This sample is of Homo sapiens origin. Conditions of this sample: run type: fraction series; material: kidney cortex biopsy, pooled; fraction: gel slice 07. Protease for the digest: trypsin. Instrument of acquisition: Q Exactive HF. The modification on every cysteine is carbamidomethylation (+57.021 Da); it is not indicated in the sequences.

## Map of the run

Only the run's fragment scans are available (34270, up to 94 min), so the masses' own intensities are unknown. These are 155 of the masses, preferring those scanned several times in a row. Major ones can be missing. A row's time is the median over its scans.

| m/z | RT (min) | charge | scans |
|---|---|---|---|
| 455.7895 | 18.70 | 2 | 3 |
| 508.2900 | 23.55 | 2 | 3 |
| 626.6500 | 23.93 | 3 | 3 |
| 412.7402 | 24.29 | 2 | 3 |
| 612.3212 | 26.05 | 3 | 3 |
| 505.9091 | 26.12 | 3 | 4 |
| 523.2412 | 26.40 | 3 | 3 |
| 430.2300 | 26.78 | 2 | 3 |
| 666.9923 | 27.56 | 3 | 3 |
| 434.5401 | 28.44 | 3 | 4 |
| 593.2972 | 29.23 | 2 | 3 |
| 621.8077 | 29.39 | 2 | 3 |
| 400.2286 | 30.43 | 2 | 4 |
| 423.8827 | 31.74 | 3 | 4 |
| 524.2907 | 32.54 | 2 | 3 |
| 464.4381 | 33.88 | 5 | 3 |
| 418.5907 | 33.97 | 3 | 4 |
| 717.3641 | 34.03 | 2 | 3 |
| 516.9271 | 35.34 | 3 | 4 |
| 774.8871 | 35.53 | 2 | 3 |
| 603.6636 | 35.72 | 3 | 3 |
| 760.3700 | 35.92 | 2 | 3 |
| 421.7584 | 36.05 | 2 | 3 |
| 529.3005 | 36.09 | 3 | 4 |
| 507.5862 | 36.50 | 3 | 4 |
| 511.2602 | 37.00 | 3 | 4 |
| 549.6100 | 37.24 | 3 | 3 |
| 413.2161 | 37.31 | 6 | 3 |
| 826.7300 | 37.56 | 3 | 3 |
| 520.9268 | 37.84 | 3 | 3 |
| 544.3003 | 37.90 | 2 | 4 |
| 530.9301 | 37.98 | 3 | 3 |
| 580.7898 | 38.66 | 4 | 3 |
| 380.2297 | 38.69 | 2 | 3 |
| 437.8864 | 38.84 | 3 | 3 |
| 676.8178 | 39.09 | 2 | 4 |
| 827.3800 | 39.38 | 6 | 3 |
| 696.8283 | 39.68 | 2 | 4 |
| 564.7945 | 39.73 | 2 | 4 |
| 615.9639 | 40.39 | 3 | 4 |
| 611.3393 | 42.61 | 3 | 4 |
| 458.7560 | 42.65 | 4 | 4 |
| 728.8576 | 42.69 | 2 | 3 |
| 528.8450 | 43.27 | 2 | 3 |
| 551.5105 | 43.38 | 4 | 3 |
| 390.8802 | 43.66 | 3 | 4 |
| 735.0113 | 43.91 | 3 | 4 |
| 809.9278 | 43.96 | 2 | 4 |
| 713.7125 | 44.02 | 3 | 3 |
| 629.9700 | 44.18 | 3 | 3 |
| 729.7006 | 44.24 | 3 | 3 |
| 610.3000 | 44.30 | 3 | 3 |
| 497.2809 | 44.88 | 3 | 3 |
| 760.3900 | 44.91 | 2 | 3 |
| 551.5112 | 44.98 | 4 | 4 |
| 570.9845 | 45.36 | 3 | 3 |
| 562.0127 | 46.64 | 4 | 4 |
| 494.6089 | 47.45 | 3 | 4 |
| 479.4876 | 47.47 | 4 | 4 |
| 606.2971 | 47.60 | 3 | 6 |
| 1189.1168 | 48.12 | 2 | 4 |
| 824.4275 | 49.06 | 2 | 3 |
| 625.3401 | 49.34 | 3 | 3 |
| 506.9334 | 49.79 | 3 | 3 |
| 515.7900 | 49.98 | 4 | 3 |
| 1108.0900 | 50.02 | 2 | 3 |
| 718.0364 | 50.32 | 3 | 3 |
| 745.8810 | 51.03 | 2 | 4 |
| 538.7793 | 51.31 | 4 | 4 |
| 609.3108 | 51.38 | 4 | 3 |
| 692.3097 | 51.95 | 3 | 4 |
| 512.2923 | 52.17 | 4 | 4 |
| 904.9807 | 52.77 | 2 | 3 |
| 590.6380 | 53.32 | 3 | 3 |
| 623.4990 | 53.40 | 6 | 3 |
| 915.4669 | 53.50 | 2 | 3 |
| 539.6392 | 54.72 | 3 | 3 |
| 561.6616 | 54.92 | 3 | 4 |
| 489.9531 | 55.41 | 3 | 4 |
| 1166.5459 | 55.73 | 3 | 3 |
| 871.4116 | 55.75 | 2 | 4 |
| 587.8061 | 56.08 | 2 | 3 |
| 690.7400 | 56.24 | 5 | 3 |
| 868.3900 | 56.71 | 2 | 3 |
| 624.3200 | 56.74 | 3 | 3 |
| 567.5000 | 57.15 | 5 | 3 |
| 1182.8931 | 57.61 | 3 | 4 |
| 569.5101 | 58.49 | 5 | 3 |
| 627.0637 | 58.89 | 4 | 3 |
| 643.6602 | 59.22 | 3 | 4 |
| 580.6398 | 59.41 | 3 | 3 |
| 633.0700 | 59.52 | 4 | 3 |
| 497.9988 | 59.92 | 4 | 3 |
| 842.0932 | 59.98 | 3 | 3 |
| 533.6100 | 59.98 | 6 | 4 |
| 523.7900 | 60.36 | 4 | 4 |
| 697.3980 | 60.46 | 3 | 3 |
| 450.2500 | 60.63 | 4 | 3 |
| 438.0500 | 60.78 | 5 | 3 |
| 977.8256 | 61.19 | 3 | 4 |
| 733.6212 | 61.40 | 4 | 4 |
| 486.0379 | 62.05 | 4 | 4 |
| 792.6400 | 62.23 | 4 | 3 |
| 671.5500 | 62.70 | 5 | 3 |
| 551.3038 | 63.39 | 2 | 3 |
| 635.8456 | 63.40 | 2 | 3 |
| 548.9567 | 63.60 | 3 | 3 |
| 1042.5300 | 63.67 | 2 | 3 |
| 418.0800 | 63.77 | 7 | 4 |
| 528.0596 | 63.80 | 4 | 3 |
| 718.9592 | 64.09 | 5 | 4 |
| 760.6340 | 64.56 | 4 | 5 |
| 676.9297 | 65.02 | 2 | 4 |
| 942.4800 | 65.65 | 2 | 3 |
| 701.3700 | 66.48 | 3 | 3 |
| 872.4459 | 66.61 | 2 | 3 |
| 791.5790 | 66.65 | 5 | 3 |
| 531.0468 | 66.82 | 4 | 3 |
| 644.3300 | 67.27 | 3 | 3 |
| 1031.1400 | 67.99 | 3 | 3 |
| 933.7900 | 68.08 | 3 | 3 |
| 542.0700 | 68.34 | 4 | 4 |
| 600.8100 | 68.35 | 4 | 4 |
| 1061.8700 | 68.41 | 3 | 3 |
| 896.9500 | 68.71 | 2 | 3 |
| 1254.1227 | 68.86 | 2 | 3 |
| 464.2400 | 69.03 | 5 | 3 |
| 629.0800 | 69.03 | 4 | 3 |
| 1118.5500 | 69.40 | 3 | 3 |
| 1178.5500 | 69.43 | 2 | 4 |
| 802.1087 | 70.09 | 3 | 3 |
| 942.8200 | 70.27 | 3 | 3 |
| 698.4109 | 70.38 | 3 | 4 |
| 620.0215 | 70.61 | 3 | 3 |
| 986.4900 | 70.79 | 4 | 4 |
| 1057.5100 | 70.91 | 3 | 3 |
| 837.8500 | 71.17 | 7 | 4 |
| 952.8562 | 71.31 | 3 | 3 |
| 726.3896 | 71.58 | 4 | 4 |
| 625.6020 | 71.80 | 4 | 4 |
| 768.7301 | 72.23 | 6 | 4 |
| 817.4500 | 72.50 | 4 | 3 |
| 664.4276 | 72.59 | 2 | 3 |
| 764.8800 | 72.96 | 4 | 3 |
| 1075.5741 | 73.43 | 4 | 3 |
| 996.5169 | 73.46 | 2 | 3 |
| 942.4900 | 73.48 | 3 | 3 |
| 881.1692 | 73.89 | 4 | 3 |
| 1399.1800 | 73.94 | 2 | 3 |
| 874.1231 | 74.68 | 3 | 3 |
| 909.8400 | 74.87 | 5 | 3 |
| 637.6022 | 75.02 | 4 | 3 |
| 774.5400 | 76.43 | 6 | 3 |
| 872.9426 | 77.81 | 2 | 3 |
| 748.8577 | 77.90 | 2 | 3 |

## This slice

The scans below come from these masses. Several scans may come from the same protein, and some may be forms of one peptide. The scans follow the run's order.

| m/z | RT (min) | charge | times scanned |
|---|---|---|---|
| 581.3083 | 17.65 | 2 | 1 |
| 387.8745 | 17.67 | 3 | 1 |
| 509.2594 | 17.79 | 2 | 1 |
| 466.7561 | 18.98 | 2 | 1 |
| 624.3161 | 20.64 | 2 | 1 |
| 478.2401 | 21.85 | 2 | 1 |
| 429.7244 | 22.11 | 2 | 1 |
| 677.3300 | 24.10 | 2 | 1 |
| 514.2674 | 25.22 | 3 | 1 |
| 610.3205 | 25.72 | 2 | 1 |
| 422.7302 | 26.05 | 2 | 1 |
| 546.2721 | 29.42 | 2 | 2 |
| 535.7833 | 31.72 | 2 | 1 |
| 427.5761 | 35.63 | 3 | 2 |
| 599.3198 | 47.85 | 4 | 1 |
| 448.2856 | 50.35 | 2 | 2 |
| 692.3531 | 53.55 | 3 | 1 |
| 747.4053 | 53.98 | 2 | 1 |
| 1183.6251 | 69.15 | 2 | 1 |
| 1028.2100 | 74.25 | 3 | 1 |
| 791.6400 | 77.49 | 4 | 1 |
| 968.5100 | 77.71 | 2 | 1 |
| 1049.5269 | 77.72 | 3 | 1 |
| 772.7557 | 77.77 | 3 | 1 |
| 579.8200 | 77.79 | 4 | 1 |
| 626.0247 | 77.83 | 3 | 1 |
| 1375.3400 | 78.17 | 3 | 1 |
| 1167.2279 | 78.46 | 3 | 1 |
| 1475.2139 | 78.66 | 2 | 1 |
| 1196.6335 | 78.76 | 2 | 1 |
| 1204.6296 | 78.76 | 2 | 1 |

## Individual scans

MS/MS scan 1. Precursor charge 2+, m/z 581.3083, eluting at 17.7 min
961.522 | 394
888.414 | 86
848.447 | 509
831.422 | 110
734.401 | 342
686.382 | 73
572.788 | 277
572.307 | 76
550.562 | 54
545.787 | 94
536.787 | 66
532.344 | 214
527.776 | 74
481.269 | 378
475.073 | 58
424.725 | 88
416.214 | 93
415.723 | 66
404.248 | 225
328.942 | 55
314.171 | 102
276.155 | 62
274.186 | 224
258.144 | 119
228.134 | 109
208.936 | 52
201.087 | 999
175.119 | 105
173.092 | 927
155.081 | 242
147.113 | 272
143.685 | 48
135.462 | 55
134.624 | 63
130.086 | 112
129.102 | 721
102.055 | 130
Sequence: AELNSDKKEK
Assignment confidence: confident, 99%
Also possible: none in contention
Protein: AP-1 complex subunit beta-1 (AP1B1, Q10567)
Ions assigned: imm(E) (102.06) | y1-H2O+ (129.10) | y1-NH3+ (130.09) | y1+ (147.11) | a2+ (173.09) | b2+ (201.09) | internal LN (228.13) | y2-H2O+ (258.14) | y2+ (276.16) | b3+ (314.17) | y3+ (404.25) | y7-H2O++ (415.72) | y7-NH3++ (416.21) | y7++ (424.73) | y8++ (481.27) | y4+ (532.34) | y9-H2O++ (536.79) | y9++ (545.79) | p-H2O++ (572.31) | p-NH3++ (572.79) | y6+ (734.40) | y7-NH3+ (831.42) | y7+ (848.45) | y8+ (961.52)

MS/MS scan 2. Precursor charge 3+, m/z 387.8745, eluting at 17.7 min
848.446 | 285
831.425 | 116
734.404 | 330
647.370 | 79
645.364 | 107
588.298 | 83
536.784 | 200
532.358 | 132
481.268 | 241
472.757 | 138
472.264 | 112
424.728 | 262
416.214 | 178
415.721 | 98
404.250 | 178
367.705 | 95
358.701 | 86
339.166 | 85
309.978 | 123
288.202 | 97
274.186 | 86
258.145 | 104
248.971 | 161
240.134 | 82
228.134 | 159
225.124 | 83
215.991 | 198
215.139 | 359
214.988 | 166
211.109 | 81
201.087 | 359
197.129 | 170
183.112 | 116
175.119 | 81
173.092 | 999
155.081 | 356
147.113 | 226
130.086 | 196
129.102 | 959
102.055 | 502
Same neutral mass as scan 1, in a different charge state and at about the same time. The peaks in common include that scan's b2+, y1+, y3+, y6+, y7+, y7++ and y8++.
Sequence: AELNSDKKEK
Assignment confidence: confident, 99%
Also possible: none in contention
Protein: AP-1 complex subunit beta-1 (AP1B1, Q10567)
Ions assigned: imm(E) (102.06) | y1-H2O+ (129.10) | y1-NH3+ (130.09) | y1+ (147.11) | a2+ (173.09) | b2+ (201.09) | internal LN (228.13) | y2-H2O+ (258.15) | y6-H2O++ (358.70) | y6++ (367.71) | y3+ (404.25) | y7-H2O++ (415.72) | y7-NH3++ (416.21) | y7++ (424.73) | y8-H2O++ (472.26) | y8-NH3++ (472.76) | y8++ (481.27) | y9-H2O++ (536.78) | y5+ (647.37) | y6+ (734.40) | y7-NH3+ (831.43) | y7+ (848.45)

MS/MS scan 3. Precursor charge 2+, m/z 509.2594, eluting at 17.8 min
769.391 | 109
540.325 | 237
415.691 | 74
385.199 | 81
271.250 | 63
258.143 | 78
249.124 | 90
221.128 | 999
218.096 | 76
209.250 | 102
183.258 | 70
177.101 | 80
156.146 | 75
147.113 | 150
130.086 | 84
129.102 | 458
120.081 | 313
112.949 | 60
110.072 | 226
Sequence: TFNDHKQK
Assignment confidence: probable, 90%
Also possible: none in contention
Protein: Golgi integral membrane protein 4 (GOLIM4, O00461)
Ions assigned: imm(H) (110.07) | imm(F) (120.08) | y1-H2O+ (129.10) | y1-NH3+ (130.09) | y1+ (147.11) | a2+ (221.13) | b2+ (249.12) | y2-NH3+ (258.14) | y6++ (385.20) | y4+ (540.33) | y6+ (769.39)

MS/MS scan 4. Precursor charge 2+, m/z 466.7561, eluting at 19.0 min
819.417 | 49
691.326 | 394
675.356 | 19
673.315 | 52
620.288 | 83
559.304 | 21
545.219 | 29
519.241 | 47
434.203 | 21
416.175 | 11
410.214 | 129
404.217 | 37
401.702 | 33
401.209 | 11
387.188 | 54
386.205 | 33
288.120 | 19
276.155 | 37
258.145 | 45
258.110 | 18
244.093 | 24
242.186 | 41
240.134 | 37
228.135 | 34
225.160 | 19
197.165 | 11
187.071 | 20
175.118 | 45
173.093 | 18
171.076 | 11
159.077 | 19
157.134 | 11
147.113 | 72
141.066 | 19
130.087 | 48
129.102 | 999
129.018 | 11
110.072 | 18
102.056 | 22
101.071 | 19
Sequence: LKATDQEK
Assignment confidence: confident, 99%
Also possible: none in contention
Protein: Kinesin-1 heavy chain (KIF5B, P33176)
Ions assigned: imm(Q) (101.07) | imm(E) (102.06) | y1-H2O+ (129.10) | y1-NH3+ (130.09) | y1+ (147.11) | internal AT (173.09) | b2-NH3+ (225.16) | b2+ (242.19) | internal DQ (244.09) | internal QE (258.11) | y2-H2O+ (258.15) | y2+ (276.16) | internal ATD (288.12) | y3-H2O+ (386.21) | y3-NH3+ (387.19) | y7-H2O++ (401.21) | y7-NH3++ (401.70) | y3+ (404.22) | y7++ (410.21) | internal ATDQ (416.18) | y4+ (519.24) | y5+ (620.29) | y6-H2O+ (673.32) | y6+ (691.33) | y7+ (819.42)

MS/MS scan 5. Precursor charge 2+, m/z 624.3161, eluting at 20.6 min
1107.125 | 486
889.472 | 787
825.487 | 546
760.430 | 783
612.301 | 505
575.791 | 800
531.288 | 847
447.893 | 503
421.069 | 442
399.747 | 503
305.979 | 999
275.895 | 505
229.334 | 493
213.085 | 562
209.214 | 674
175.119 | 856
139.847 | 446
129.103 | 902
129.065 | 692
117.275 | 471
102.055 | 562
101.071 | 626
Sequence: GAETETKVQER
Assignment confidence: confident, 99%
Also possible: none in contention
Protein: FYVE, RhoGEF and PH domain-containing protein 4 (FGD4, Q96M96)
Ions assigned: a2+ (101.07) | imm(E) (102.06) | b2+ (129.07) | y1+ (175.12) | y4+ (531.29) | y6+ (760.43) | y7+ (889.47)

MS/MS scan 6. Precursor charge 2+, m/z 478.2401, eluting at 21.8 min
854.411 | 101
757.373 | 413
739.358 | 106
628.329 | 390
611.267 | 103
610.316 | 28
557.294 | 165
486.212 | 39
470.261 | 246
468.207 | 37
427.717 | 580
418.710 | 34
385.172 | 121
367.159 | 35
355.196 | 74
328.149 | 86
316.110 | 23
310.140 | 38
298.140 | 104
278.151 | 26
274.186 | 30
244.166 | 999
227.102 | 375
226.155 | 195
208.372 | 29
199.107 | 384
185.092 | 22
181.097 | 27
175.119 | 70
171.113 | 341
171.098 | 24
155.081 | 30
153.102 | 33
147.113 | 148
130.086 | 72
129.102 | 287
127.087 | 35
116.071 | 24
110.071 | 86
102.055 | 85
Sequence: TPEASPEPK
Assignment confidence: confident, 99%
Also possible: none in contention
Protein: 26S proteasome non-ATPase regulatory subunit 1 (PSMD1, Q99460)
Ions assigned: imm(E) (102.06) | y1-H2O+ (129.10) | y1-NH3+ (130.09) | y1+ (147.11) | a2+ (171.11) | b2-H2O+ (181.10) | internal SP (185.09) | b2+ (199.11) | y2-H2O+ (226.16) | internal PE (227.10) | y2+ (244.17) | internal PEA (298.14) | b3-H2O+ (310.14) | b3+ (328.15) | y3-H2O+ (355.20) | internal PEAS (385.17) | y8-H2O++ (418.71) | y8++ (427.72) | b5-H2O+ (468.21) | y4+ (470.26) | y5+ (557.29) | y6-H2O+ (610.32) | internal PEASPE (611.27) | y6+ (628.33) | y7-H2O+ (739.36) | y7+ (757.37)

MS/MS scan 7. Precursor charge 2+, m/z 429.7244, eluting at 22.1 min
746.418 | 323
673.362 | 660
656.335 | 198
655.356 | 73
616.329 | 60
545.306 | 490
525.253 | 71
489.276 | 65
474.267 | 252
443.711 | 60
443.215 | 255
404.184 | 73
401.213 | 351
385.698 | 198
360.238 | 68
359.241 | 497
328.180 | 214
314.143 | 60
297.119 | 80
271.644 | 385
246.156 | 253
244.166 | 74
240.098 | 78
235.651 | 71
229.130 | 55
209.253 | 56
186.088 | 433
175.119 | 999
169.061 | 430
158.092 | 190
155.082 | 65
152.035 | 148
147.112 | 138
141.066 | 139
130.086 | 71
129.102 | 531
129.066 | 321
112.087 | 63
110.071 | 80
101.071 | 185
Sequence: GQQADLAR
Assignment confidence: confident, 99%
Also possible: none in contention
Protein: Cadherin-related family member 5 (CDHR5, Q9HBB8)
Ions assigned: imm(Q) (101.07) | imm(R-NH3) (112.09) | a2+ (158.09) | b2-NH3+ (169.06) | y1+ (175.12) | b2+ (186.09) | y2-NH3+ (229.13) | y2+ (246.16) | b3-NH3+ (297.12) | b3+ (314.14) | y6-H2O++ (328.18) | y3+ (359.24) | y7++ (401.21) | y4+ (474.27) | y5+ (545.31) | y6-H2O+ (655.36) | y6-NH3+ (656.34) | y6+ (673.36)

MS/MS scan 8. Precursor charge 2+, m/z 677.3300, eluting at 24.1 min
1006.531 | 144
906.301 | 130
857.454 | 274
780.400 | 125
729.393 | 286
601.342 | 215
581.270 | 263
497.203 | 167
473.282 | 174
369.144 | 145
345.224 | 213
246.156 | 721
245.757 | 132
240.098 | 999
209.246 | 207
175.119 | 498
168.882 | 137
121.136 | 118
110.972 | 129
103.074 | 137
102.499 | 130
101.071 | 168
Sequence: [-17.0265]-QQEQQQQQVAR
Assignment confidence: confident, 99%
Also possible: none in contention
Protein: Golgi integral membrane protein 4 (GOLIM4, O00461)
Ions assigned: imm(Q) (101.07) | y1+ (175.12) | b2+ (240.10) | y2+ (246.16) | y3+ (345.22) | b3+ (369.14) | y4+ (473.28) | b4+ (497.20) | y5+ (601.34) | y6+ (729.39) | y7+ (857.45)

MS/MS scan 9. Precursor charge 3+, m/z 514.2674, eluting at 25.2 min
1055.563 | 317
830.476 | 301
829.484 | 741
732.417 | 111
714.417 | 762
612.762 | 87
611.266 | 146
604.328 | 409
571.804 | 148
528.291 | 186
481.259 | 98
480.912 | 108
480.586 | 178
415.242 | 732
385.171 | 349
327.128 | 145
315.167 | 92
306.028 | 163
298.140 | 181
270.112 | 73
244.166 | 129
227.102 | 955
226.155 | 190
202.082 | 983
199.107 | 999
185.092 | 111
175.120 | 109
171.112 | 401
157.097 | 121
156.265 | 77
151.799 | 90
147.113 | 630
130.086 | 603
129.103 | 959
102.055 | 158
Compared with scan 6, this peptide measures about 585.31 Da heavier. Shared peaks include that scan's b2+ and y1+. Moved by the same mass: scan 6's y2+ to 829.48 (y7+ here), y4+ to 1055.56 (y9+ here).
Sequence: TPEASPEPKDQTLK
Assignment confidence: confident, 99%
Also possible: none in contention
Protein: 26S proteasome non-ATPase regulatory subunit 1 (PSMD1, Q99460)
Ions assigned: imm(E) (102.06) | y1-H2O+ (129.10) | y1-NH3+ (130.09) | y1+ (147.11) | internal SP-CO (157.10) | a2+ (171.11) | internal SP (185.09) | b2+ (199.11) | internal PK (226.16) | internal PE (227.10) | internal PEA (298.14) | internal PEAS (385.17) | y7++ (415.24) | y13+++ (480.59) | y9++ (528.29) | y10++ (571.80) | y5+ (604.33) | internal PEASPE (611.27) | y6-H2O+ (714.42) | y6+ (732.42) | y7+ (829.48) | y9+ (1055.56)

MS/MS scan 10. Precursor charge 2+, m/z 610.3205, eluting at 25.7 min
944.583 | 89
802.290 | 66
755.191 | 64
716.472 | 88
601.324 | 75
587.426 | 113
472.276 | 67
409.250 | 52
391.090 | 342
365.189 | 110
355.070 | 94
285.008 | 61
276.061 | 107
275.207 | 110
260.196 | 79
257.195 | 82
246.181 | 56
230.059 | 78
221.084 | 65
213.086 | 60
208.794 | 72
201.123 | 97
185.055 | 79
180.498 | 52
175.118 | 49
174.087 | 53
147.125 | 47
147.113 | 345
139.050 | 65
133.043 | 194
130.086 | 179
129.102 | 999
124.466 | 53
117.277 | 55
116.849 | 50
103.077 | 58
Sequence: CDDLEALKKK
Assignment confidence: confident, 99%
Also possible: none in contention
Protein: Integrin beta-1 (ITGB1, P05556)
Ions assigned: y1-H2O+ (129.10) | y1-NH3+ (130.09) | a1+ (133.04) | y1+ (147.11) | y2-H2O+ (257.20) | y2+ (275.21) | b2+ (276.06) | b3+ (391.09) | y5+ (587.43) | p-H2O++ (601.32) | y6+ (716.47) | y8+ (944.58)

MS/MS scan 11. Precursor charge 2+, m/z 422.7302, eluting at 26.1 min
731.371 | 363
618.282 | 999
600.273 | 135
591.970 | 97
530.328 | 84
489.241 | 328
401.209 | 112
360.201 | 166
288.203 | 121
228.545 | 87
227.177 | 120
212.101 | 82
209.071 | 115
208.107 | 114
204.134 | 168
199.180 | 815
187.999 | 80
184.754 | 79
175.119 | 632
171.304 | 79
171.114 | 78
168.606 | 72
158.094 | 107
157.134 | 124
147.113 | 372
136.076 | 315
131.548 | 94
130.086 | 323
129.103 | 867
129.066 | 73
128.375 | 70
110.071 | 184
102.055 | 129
Sequence: LLEEANR
Assignment confidence: confident, 98%
Also possible: none in contention
Protein: FYVE, RhoGEF and PH domain-containing protein 4 (FGD4, Q96M96)
Ions assigned: imm(E) (102.06) | y1-NH3+ (158.09) | y1+ (175.12) | a2+ (199.18) | b2+ (227.18) | y3+ (360.20) | y4+ (489.24) | y5-H2O+ (600.27) | y5+ (618.28) | y6+ (731.37)

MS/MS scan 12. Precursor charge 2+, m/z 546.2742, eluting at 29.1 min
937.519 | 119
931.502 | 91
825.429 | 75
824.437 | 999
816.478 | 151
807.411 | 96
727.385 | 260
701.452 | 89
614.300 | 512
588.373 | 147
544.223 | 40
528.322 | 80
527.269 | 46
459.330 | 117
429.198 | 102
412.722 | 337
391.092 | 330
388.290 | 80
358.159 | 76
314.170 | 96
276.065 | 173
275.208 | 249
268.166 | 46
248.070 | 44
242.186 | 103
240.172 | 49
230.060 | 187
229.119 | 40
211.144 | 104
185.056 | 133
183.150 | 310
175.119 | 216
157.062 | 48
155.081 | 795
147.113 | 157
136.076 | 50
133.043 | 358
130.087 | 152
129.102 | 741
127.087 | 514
Compared with scan 10, this peptide measures about 128.09 Da lighter. Recurring here: that scan's b2+, b3+, y1+ and y2+. Shifted by that mass: scan 10's y5+ to 459.33 (y4+ here), y6+ to 588.37 (y5+ here), y8+ to 816.48 (y7+ here).
Sequence: CDDLEALKK
Assignment confidence: confident, 99%
Also possible: none in contention
Protein: Integrin beta-1 (ITGB1, P05556)
Ions assigned: y1-H2O+ (129.10) | y1-NH3+ (130.09) | a1+ (133.04) | y1+ (147.11) | a2+ (248.07) | y2+ (275.21) | b2+ (276.07) | internal LEA (314.17) | internal DLE (358.16) | y3+ (388.29) | b3+ (391.09) | internal DLEA (429.20) | y4+ (459.33) | y5+ (588.37) | y6+ (701.45) | y7+ (816.48) | y8+ (931.50)
Further peaks fit a co-eluting peptide: GPLPLSSQHR, charge 2, m/z 546.30; its peaks: b2+ (155.08) | y1+ (175.12) | b3+ (268.17) | y4+ (527.27) | y5+ (614.30) | y6+ (727.39) | y7+ (824.44) | y8+ (937.52)

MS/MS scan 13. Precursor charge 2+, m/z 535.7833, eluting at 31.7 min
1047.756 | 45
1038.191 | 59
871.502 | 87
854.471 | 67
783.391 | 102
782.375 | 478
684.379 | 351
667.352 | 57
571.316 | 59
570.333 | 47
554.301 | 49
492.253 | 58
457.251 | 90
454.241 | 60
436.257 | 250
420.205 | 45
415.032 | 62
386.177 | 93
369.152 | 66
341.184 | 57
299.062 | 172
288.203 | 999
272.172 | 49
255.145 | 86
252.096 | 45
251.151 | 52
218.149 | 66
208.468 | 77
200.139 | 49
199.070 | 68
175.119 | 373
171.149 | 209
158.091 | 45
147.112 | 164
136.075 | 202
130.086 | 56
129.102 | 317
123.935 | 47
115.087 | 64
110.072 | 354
Sequence: ESAVNLNAPR
Assignment confidence: confident, 99%
Also possible: none in contention
Protein: FYVE, RhoGEF and PH domain-containing protein 4 (FGD4, Q96M96)
Ions assigned: y1-NH3+ (158.09) | y1+ (175.12) | b2-H2O+ (199.07) | y2-NH3+ (255.15) | y2+ (272.17) | y4+ (457.25) | y5+ (570.33) | y6-NH3+ (667.35) | y6+ (684.38) | b8-NH3+ (782.38)

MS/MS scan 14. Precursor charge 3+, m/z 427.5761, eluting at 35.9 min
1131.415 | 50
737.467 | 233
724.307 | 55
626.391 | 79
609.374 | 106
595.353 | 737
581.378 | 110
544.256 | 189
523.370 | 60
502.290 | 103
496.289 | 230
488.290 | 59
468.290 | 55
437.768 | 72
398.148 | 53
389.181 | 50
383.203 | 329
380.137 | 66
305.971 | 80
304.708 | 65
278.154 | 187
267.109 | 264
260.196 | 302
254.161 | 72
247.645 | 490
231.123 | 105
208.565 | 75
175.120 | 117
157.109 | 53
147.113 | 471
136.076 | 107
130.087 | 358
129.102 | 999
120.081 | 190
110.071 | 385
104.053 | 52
Sequence: RPEILKHEMK
Assignment confidence: confident, 99%
Also possible: none in contention
Protein: AP-1 complex subunit beta-1 (AP1B1, Q10567)
Ions assigned: imm(M) (104.05) | imm(H) (110.07) | y1-H2O+ (129.10) | y1-NH3+ (130.09) | y1+ (147.11) | b2+ (254.16) | internal HE (267.11) | y2+ (278.15) | internal HEM-H2O (380.14) | b3+ (383.20) | internal HEM (398.15) | b7++ (437.77) | a4+ (468.29) | b4+ (496.29) | b8++ (502.29) | y4+ (544.26) | a5+ (581.38) | b5+ (609.37) | b6+ (737.47)

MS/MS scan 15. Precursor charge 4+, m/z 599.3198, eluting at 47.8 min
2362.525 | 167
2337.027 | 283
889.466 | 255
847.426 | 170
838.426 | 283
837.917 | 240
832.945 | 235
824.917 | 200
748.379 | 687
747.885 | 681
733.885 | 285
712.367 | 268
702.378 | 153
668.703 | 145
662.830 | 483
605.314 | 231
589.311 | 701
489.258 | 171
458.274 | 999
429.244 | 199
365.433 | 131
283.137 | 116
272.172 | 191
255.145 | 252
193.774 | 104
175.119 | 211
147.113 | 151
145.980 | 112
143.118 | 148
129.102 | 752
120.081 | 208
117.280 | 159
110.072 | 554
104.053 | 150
Sequence: GLDARPEVTRNDVAPTLMSVPR
Assignment confidence: probable, 90%
Also possible: none in contention
Protein: Cadherin-1 (CDH1, P12830)
Ions assigned: imm(M) (104.05) | a2+ (143.12) | y1+ (175.12) | y2-NH3+ (255.15) | y2+ (272.17) | y4+ (458.27) | y5+ (589.31) | b11++ (605.31) | b12++ (662.83) | b13++ (712.37) | b14++ (747.89) | b16-H2O++ (837.92) | b8+ (838.43)

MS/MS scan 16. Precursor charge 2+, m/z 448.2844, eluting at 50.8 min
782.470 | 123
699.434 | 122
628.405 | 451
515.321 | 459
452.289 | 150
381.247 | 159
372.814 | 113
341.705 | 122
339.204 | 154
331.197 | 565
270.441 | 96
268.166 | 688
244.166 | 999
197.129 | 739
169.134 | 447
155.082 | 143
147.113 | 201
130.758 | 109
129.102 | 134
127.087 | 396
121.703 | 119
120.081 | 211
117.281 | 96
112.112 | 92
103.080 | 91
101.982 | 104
Sequence: GLPLPASLK
Assignment confidence: likely, 70%
Also possible: GPLLPASLK (unlikely, 20%)
These differ by one swap of neighbours.
Protein: Ankyrin repeat and SOCS box protein 8 (ASB8, Q9H765), if the peptide is right
Ions assigned, taking the likeliest candidate: y1-H2O+ (129.10) | y1+ (147.11) | b3+ (268.17) | b4+ (381.25) | y5+ (515.32) | y6+ (628.41)

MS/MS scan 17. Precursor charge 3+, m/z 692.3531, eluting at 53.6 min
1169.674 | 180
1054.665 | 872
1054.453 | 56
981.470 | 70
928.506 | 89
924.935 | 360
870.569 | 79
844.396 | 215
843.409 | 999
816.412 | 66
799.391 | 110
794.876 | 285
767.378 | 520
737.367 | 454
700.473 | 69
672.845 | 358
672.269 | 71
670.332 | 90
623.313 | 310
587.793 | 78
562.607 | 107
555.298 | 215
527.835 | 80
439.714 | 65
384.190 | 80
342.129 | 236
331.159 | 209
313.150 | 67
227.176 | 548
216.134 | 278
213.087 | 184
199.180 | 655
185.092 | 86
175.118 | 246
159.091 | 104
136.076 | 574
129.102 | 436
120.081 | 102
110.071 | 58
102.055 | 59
Sequence: ILYPDEVACVVPEVCRR
Assignment confidence: confident, 99%
Also possible: none in contention
Protein: Sodium/glucose cotransporter 2 (SLC5A2, P31639)
Ions assigned: imm(E) (102.06) | imm(Y) (136.08) | y1+ (175.12) | internal PD-CO (185.09) | a2+ (199.18) | internal PD (213.09) | b2+ (227.18) | internal PDE (342.13) | y14+++ (562.61) | y9++ (587.79) | y10++ (623.31) | internal PDEVAC (672.27) | y11++ (672.85) | y12++ (737.37) | y13++ (794.88) | y6-NH3+ (799.39) | y6+ (816.41) | y14++ (843.41) | y15++ (924.94) | y16++ (981.47)
Further peaks fit a co-eluting peptide: SKDPSGLLISVIR, charge 2, m/z 692.91; its peaks: b2+ (216.13) | b3+ (331.16) | y6+ (700.47) | y8+ (870.57) | y10+ (1054.67)

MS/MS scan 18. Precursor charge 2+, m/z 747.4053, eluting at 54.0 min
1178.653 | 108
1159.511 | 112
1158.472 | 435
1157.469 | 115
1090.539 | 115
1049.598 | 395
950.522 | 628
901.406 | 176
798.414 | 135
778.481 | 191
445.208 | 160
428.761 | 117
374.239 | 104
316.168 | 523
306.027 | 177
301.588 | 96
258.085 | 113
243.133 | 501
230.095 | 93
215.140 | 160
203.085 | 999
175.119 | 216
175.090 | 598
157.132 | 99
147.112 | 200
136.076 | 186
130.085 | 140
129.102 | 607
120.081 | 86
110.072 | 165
Sequence: MALEVGDYKINLK
Assignment confidence: confident, 99%
Also possible: none in contention
Protein: Cadherin-1 (CDH1, P12830)
Ions assigned: y1-H2O+ (129.10) | y1-NH3+ (130.09) | imm(Y) (136.08) | y1+ (147.11) | a2+ (175.09) | b2+ (203.09) | internal LE-CO (215.14) | internal LE (243.13) | b3+ (316.17) | y3+ (374.24) | b4+ (445.21) | y6+ (778.48) | y8+ (950.52) | y9+ (1049.60) | y10+ (1178.65)

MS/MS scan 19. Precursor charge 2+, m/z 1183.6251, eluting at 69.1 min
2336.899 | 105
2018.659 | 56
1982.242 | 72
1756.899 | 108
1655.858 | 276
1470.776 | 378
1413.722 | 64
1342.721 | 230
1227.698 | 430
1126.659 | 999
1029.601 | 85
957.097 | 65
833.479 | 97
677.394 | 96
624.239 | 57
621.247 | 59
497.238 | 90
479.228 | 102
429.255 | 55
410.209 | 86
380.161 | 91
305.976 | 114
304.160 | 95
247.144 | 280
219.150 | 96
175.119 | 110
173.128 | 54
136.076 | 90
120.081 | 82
Sequence: VFYSITGQGADTPPVGVFIIER
Assignment confidence: confident, 99%
Also possible: none in contention
Protein: Cadherin-1 (CDH1, P12830)
Ions assigned: imm(F) (120.08) | imm(Y) (136.08) | y1+ (175.12) | a2+ (219.15) | b2+ (247.14) | y2+ (304.16) | b3+ (410.21) | b4-H2O+ (479.23) | b4+ (497.24) | y5+ (677.39) | y7+ (833.48) | y9+ (1029.60) | y10+ (1126.66) | y11+ (1227.70) | y12+ (1342.72) | y14+ (1470.78) | y16+ (1655.86) | y17+ (1756.90)

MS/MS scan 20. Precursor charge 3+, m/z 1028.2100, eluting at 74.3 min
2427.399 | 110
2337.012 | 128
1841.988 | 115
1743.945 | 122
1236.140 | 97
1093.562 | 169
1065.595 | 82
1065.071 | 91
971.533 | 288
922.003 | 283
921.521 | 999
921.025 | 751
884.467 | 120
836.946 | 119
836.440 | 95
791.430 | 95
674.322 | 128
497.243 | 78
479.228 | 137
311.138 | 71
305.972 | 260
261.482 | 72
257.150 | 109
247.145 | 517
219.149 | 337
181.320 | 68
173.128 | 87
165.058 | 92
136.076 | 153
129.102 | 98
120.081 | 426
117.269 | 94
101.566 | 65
Sequence: VFYSITGQGADTPPVGVFIIERETGWLK picked at isotope +2
Assignment confidence: possible, 60%
Also possible: none in contention
Protein: Cadherin-1 (CDH1, P12830), if the peptide is right
Ions assigned: imm(F) (120.08) | y1-H2O+ (129.10) | imm(Y) (136.08) | a2+ (219.15) | b2+ (247.15) | internal FY (311.14) | b4-H2O+ (479.23) | b4+ (497.24) | y16++ (921.03) | y16++ iso1 (921.52) | y17++ (971.53) | y23++ (1236.14) | y15+ (1743.95)

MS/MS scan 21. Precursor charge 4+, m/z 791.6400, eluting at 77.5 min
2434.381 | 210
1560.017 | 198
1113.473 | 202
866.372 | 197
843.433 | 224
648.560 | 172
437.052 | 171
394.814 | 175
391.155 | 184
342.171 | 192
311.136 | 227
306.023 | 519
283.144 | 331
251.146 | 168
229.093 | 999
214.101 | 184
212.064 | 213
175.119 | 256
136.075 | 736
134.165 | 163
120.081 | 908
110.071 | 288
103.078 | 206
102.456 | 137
Sequence: NNIDVFYFSTLYPLHILFVEDGKM[+15.9949]DR picked at isotope +1
Assignment confidence: possible, 60%
Also possible: none in contention
Protein: AP-1 complex subunit beta-1 (AP1B1, Q10567), if the peptide is right
Ions assigned: imm(H) (110.07) | imm(F) (120.08) | imm(Y) (136.08) | y1+ (175.12) | b2-NH3+ (212.06) | b2+ (229.09) | y4++ (283.14) | internal FY (311.14) | b3+ (342.17) | y14++ (843.43) | y7+ (866.37)

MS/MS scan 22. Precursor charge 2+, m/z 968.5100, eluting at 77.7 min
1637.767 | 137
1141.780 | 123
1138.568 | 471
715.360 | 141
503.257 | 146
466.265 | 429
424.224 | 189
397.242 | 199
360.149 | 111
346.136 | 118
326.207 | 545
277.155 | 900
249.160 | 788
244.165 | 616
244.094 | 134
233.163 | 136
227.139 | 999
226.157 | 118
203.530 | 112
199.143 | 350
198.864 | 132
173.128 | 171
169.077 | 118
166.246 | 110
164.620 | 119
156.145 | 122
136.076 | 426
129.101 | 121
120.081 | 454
Sequence: YLFLFNN[+0.9840]MLLYCVPK
Assignment confidence: unlikely, 30%
Also possible: YLFLFNNMLLYCVPK picked at isotope +1 (unlikely, 25%)
A deamidated peptide is hard to tell from a heavier isotope of the unmodified one.
Protein: FYVE, RhoGEF and PH domain-containing protein 4 (FGD4, Q96M96), if the peptide is right
Ions assigned, taking the likeliest candidate: imm(F) (120.08) | y1-H2O+ (129.10) | imm(Y) (136.08) | y2-H2O+ (226.16) | y2-NH3+ (227.14) | y2+ (244.17) | a2+ (249.16) | b2+ (277.16) | y3-NH3+ (326.21) | b3+ (424.22) | y4+ (503.26) | y9+ (1138.57)

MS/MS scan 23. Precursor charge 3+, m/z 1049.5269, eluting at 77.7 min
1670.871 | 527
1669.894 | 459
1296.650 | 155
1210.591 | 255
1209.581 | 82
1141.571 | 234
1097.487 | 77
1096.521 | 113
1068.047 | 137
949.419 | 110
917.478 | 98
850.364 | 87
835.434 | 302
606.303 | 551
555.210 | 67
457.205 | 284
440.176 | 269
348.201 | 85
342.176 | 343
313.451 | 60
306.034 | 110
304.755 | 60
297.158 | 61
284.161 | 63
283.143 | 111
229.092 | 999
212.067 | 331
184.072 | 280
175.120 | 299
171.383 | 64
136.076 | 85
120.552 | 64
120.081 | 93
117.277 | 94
Sequence: NNIDVFYFSTLYPLHILFVEDGKMDR
Assignment confidence: probable, 90%
Also possible: none in contention
Protein: AP-1 complex subunit beta-1 (AP1B1, Q10567)
Ions assigned: imm(F) (120.08) | imm(Y) (136.08) | y1+ (175.12) | b2-NH3+ (212.07) | b2+ (229.09) | b3+ (342.18) | internal PLH (348.20) | b4-NH3+ (440.18) | b4+ (457.21) | y5+ (606.30) | y14++ (835.43) | y7+ (850.36) | y9+ (1096.52) | y10+ (1209.58) | b11-H2O+ (1296.65) | y14+ (1669.89)

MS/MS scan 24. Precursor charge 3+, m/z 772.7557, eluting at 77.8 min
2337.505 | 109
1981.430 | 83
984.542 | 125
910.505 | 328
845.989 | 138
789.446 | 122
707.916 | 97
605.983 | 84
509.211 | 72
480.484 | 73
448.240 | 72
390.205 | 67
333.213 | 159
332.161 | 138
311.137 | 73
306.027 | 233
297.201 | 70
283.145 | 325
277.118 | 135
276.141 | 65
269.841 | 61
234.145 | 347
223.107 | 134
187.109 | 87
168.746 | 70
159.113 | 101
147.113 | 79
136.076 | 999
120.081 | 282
Sequence: VSYFEIYLDKIRDLLDVSK
Assignment confidence: confident, 99%
Also possible: none in contention
Protein: Kinesin-1 heavy chain (KIF5B, P33176) (or a close relative)
Ions assigned: imm(F) (120.08) | imm(Y) (136.08) | y1+ (147.11) | a2+ (159.11) | b2+ (187.11) | y2+ (234.15) | internal FE (277.12) | internal YF-CO (283.15) | internal YF (311.14) | b3-H2O+ (332.16) | y3+ (333.21) | y4+ (448.24) | y12++ (707.92) | y14++ (845.99) | y15++ (910.51)

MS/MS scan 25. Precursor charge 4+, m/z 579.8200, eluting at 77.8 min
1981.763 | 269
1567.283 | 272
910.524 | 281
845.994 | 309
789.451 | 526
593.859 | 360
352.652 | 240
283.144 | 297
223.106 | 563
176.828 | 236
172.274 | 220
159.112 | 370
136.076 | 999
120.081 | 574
Sequence: VSYFEIYLDKIRDLLDVSK
Assignment confidence: possible, 60%
Also possible: none in contention
Protein: Kinesin-1 heavy chain (KIF5B, P33176) (or a close relative), if the peptide is right
Ions assigned: imm(F) (120.08) | imm(Y) (136.08) | a2+ (159.11) | y10++ (593.86) | y7+ (789.45) | y14++ (845.99) | y15++ (910.52)

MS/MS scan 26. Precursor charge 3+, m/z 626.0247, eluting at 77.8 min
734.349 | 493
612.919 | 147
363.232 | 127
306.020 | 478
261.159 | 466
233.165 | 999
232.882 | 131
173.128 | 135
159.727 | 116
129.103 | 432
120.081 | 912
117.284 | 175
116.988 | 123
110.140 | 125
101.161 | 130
Sequence: KKLLNQILSSSVESSNK picked at isotope +1
Assignment confidence: possible, 55%
Also possible: none in contention
Protein: Histone-lysine N-methyltransferase ASH1L (ASH1L, Q9NR48), if the peptide is right
Ions assigned: b2++ (129.10) | y2+ (261.16) | b6++ (363.23)

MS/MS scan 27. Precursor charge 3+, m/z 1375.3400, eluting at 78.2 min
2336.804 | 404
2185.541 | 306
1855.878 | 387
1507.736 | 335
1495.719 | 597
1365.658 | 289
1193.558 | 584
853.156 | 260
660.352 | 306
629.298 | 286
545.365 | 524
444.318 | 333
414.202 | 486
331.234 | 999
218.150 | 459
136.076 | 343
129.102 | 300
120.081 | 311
Sequence: VFYHLGAFEESLNYALGAGDLFNVNDNSEYVETIIAK picked at isotope +1
Assignment confidence: probable, 85%
Also possible: none in contention
Protein: 26S proteasome non-ATPase regulatory subunit 1 (PSMD1, Q99460)
Ions assigned: imm(F) (120.08) | y1-H2O+ (129.10) | imm(Y) (136.08) | y2+ (218.15) | y3+ (331.23) | y4+ (444.32) | y5+ (545.37) | b5+ (660.35) | b10+ (1193.56) | y25++ (1365.66) | y13+ (1495.72) | b13+ (1507.74) | y16+ (1855.88)

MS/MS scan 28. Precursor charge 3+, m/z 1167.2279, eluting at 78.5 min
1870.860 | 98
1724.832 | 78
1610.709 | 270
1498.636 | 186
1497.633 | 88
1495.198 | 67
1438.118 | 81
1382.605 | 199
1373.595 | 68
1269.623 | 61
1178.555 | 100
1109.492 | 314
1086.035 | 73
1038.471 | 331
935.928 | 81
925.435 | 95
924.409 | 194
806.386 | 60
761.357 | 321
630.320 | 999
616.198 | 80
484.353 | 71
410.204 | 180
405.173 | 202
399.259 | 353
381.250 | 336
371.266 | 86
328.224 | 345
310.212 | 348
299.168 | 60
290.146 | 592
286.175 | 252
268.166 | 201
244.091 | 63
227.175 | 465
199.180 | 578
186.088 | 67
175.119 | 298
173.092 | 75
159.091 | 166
Sequence: LLTALNECTEWGQIFILDCLANYMPKDDR
Assignment confidence: confident, 99%
Also possible: none in contention
Protein: AP-1 complex subunit beta-1 (AP1B1, Q10567)
Ions assigned: imm(W) (159.09) | internal TA (173.09) | y1+ (175.12) | internal GQ (186.09) | a2+ (199.18) | b2+ (227.18) | internal NE (244.09) | internal LTA-H2O (268.17) | internal LTA (286.18) | y2+ (290.15) | internal ALN (299.17) | b3-H2O+ (310.21) | b3+ (328.22) | a4+ (371.27) | b4-H2O+ (381.25) | b4+ (399.26) | y3+ (405.17) | y5+ (630.32) | y6+ (761.36) | y7+ (924.41) | y15++ (935.93) | y8+ (1038.47) | y9+ (1109.49) | y11+ (1382.61) | y12+ (1497.63) | y13+ (1610.71) | y15+ (1870.86)

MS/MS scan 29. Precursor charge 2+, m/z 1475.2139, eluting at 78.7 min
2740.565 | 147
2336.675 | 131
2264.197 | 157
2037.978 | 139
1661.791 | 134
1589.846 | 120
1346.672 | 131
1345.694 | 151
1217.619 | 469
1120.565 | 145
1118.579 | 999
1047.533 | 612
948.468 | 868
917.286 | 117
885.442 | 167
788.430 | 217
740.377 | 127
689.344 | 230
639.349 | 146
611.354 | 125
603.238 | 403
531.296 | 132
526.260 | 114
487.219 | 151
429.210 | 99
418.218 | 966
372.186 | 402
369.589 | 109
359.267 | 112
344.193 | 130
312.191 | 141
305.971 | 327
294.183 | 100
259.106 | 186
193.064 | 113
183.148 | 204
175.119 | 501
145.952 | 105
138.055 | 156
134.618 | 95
Sequence: ISGNLDSPEGGFDAIMQVAVCGSLIGWR
Assignment confidence: probable, 90%
Also possible: none in contention
Protein: Integrin beta-1 (ITGB1, P05556)
Ions assigned: y1+ (175.12) | a4+ (344.19) | b4+ (372.19) | y3+ (418.22) | y4+ (531.30) | internal PEGGFD (603.24) | y7+ (788.43) | y8+ (948.47) | y9+ (1047.53) | y10+ (1118.58) | y12+ (1345.69) | y25++ (1346.67) | y14+ (1589.85)

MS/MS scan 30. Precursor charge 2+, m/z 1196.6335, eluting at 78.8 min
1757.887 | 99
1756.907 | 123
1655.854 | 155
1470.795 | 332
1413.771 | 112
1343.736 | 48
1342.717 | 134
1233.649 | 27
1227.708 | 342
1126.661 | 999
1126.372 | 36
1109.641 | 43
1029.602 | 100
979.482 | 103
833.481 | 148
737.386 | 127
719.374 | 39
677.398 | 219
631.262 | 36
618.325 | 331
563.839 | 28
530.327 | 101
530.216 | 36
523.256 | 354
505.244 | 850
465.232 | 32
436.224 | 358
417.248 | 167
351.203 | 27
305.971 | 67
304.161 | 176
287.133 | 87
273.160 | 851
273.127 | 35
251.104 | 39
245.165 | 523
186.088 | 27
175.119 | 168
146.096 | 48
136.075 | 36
Compared with scan 19, this peptide measures about 26.02 Da heavier. Shared peaks include that scan's y7+, y9+, y10+, y11+, y12+, y14+, y16+ and y17+. Shifted by that mass: scan 19's b2+ to 273.16, b3+ to 436.22, b4+ to 523.26.
Sequence: [+26.0157]-VFYSITGQGADTPPVGVFIIER
Assignment confidence: probable, 90%
Also possible: none in contention
Protein: Cadherin-1 (CDH1, P12830)
Ions assigned: imm(Y) (136.08) | y1+ (175.12) | internal GQ (186.09) | a2+ (245.17) | internal YS (251.10) | b2+ (273.16) | y2-NH3+ (287.13) | y2+ (304.16) | internal PPVG (351.20) | y3+ (417.25) | b3+ (436.22) | internal YSIT (465.23) | b4-H2O+ (505.24) | b4+ (523.26) | y4+ (530.33) | b5-H2O+ (618.33) | y5+ (677.40) | b6-H2O+ (719.37) | b6+ (737.39) | y7+ (833.48) | b9+ (979.48) | y9+ (1029.60) | y10-NH3+ (1109.64) | y10+ (1126.66) | y11+ (1227.71) | y12+ (1342.72) | y13+ (1413.77) | y14+ (1470.80) | y16+ (1655.85) | y17+ (1756.91)

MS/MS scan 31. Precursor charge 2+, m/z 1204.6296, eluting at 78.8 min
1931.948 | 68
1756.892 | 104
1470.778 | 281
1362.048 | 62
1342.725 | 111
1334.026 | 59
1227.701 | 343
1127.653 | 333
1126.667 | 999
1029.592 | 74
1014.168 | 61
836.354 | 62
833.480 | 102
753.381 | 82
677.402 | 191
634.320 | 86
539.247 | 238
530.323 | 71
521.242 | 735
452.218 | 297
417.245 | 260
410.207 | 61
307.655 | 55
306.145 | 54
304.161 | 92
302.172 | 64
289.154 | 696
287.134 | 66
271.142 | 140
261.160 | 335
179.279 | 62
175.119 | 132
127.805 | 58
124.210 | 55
Relative to scan 19, this peptide measures about 42.01 Da heavier. The peaks in common include scan 19's y5+, y7+, y9+, y10+, y11+, y12+, y14+ and y17+. Moved by the same mass: that scan's b2+ to 289.15, b3+ to 452.22, b4+ to 539.25.
Sequence: [+42.0106]-VFYSITGQGADTPPVGVFIIER
Assignment confidence: probable, 90%
Also possible: none in contention
Protein: Cadherin-1 (CDH1, P12830)
Ions assigned: y1+ (175.12) | a2+ (261.16) | b2-H2O+ (271.14) | y2-NH3+ (287.13) | b2+ (289.15) | internal SIT (302.17) | y2+ (304.16) | y3+ (417.25) | b3+ (452.22) | b4-H2O+ (521.24) | y4+ (530.32) | b4+ (539.25) | b5-H2O+ (634.32) | y5+ (677.40) | b6+ (753.38) | y7+ (833.48) | y9+ (1029.59) | y10+ (1126.67) | y11+ (1227.70) | y12+ (1342.73) | y14+ (1470.78) | y17+ (1756.89)

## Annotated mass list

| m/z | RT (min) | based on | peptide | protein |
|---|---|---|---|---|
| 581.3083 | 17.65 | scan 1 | AELNSDKKEK | AP1B1 |
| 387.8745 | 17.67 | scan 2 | AELNSDKKEK | AP1B1 |
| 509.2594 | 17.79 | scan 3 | TFNDHKQK | GOLIM4 |
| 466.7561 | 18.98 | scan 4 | LKATDQEK | KIF5B |
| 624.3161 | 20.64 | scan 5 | GAETETKVQER | FGD4 |
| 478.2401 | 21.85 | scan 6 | TPEASPEPK | PSMD1 |
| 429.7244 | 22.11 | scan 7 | GQQADLAR | CDHR5 |
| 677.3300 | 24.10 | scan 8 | [-17.0265]-QQEQQQQQVAR | GOLIM4 |
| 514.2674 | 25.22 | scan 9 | TPEASPEPKDQTLK | PSMD1 |
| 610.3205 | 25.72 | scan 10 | CDDLEALKKK | ITGB1 |
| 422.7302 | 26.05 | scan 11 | LLEEANR | FGD4 |
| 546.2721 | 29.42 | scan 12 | CDDLEALKK | ITGB1 |
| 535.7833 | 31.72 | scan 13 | ESAVNLNAPR | FGD4 |
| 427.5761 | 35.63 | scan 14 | RPEILKHEMK | AP1B1 |
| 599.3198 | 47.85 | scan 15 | GLDARPEVTRNDVAPTLMSVPR | CDH1 |
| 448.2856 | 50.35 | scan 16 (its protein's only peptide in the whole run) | GLPLPASLK (uncertain) | ASB8, if the peptide is right (rests on one peptide) |
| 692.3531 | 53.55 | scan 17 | ILYPDEVACVVPEVCRR | SLC5A2 |
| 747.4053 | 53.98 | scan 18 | MALEVGDYKINLK | CDH1 |
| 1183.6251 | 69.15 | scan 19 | VFYSITGQGADTPPVGVFIIER | CDH1 |
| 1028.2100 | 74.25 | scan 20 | VFYSITGQGADTPPVGVFIIERETGWLK picked at isotope +2 (uncertain) | CDH1, if the peptide is right |
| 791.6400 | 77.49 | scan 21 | NNIDVFYFSTLYPLHILFVEDGKM[+15.9949]DR picked at isotope +1 (uncertain) | AP1B1, if the peptide is right |
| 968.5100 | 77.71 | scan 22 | YLFLFNN[+0.9840]MLLYCVPK (only a guess) | FGD4, if the peptide is right |
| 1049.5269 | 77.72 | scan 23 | NNIDVFYFSTLYPLHILFVEDGKMDR | AP1B1 |
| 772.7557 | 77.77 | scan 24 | VSYFEIYLDKIRDLLDVSK | KIF5B (or a close relative) |
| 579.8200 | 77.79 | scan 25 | VSYFEIYLDKIRDLLDVSK (uncertain) | KIF5B (or a close relative), if the peptide is right |
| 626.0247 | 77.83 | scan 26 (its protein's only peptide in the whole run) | KKLLNQILSSSVESSNK picked at isotope +1 (uncertain) | ASH1L, if the peptide is right (rests on one peptide) |
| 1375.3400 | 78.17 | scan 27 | VFYHLGAFEESLNYALGAGDLFNVNDNSEYVETIIAK picked at isotope +1 | PSMD1 |
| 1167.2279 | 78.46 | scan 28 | LLTALNECTEWGQIFILDCLANYMPKDDR | AP1B1 |
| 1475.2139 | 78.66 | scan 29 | ISGNLDSPEGGFDAIMQVAVCGSLIGWR | ITGB1 |
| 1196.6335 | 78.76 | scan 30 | [+26.0157]-VFYSITGQGADTPPVGVFIIER | CDH1 |
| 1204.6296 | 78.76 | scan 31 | [+42.0106]-VFYSITGQGADTPPVGVFIIER | CDH1 |

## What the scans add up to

- Scans 1, 2, 14, 23 and 28: 4 peptides of AP-1 complex subunit beta-1 (AP1B1, Q10567). These scans cover residues 20-29, 207-235, 313-322 and 818-843 of its 949 residues. Scan 21 may belong here too.
- Scans 3 and 8: 2 peptides of Golgi integral membrane protein 4 (GOLIM4, O00461). These scans cover residues 149-156 and 446-456 of its 696 residues.
- Scans 4 and 24: 2 peptides of Kinesin-1 heavy chain (KIF5B, P33176). These scans cover residues 132-150 and 754-761 of its 963 residues. 1 of the peptides could also come from a close relative. Scan 25 may belong here too.
- Scans 5, 11 and 13: 3 peptides of FYVE, RhoGEF and PH domain-containing protein 4 (FGD4, Q96M96). These scans cover residues 42-51, 171-181 and 236-242 of its 766 residues. Scan 22 may belong here too.
- Scans 6, 9 and 27: 3 peptides of 26S proteasome non-ATPase regulatory subunit 1 (PSMD1, Q99460). These scans cover residues 67-103 and 311-324 of its 953 residues.
- Scans 10, 12 and 29: 3 peptides of Integrin beta-1 (ITGB1, P05556). These scans cover residues 64-73 and 241-268 of its 798 residues.
- Scans 15, 18, 19, 30 and 31: 3 peptides of Cadherin-1 (CDH1, P12830). These scans cover residues 188-209, 656-668 and 775-796 of its 882 residues. Scan 20 may belong here too.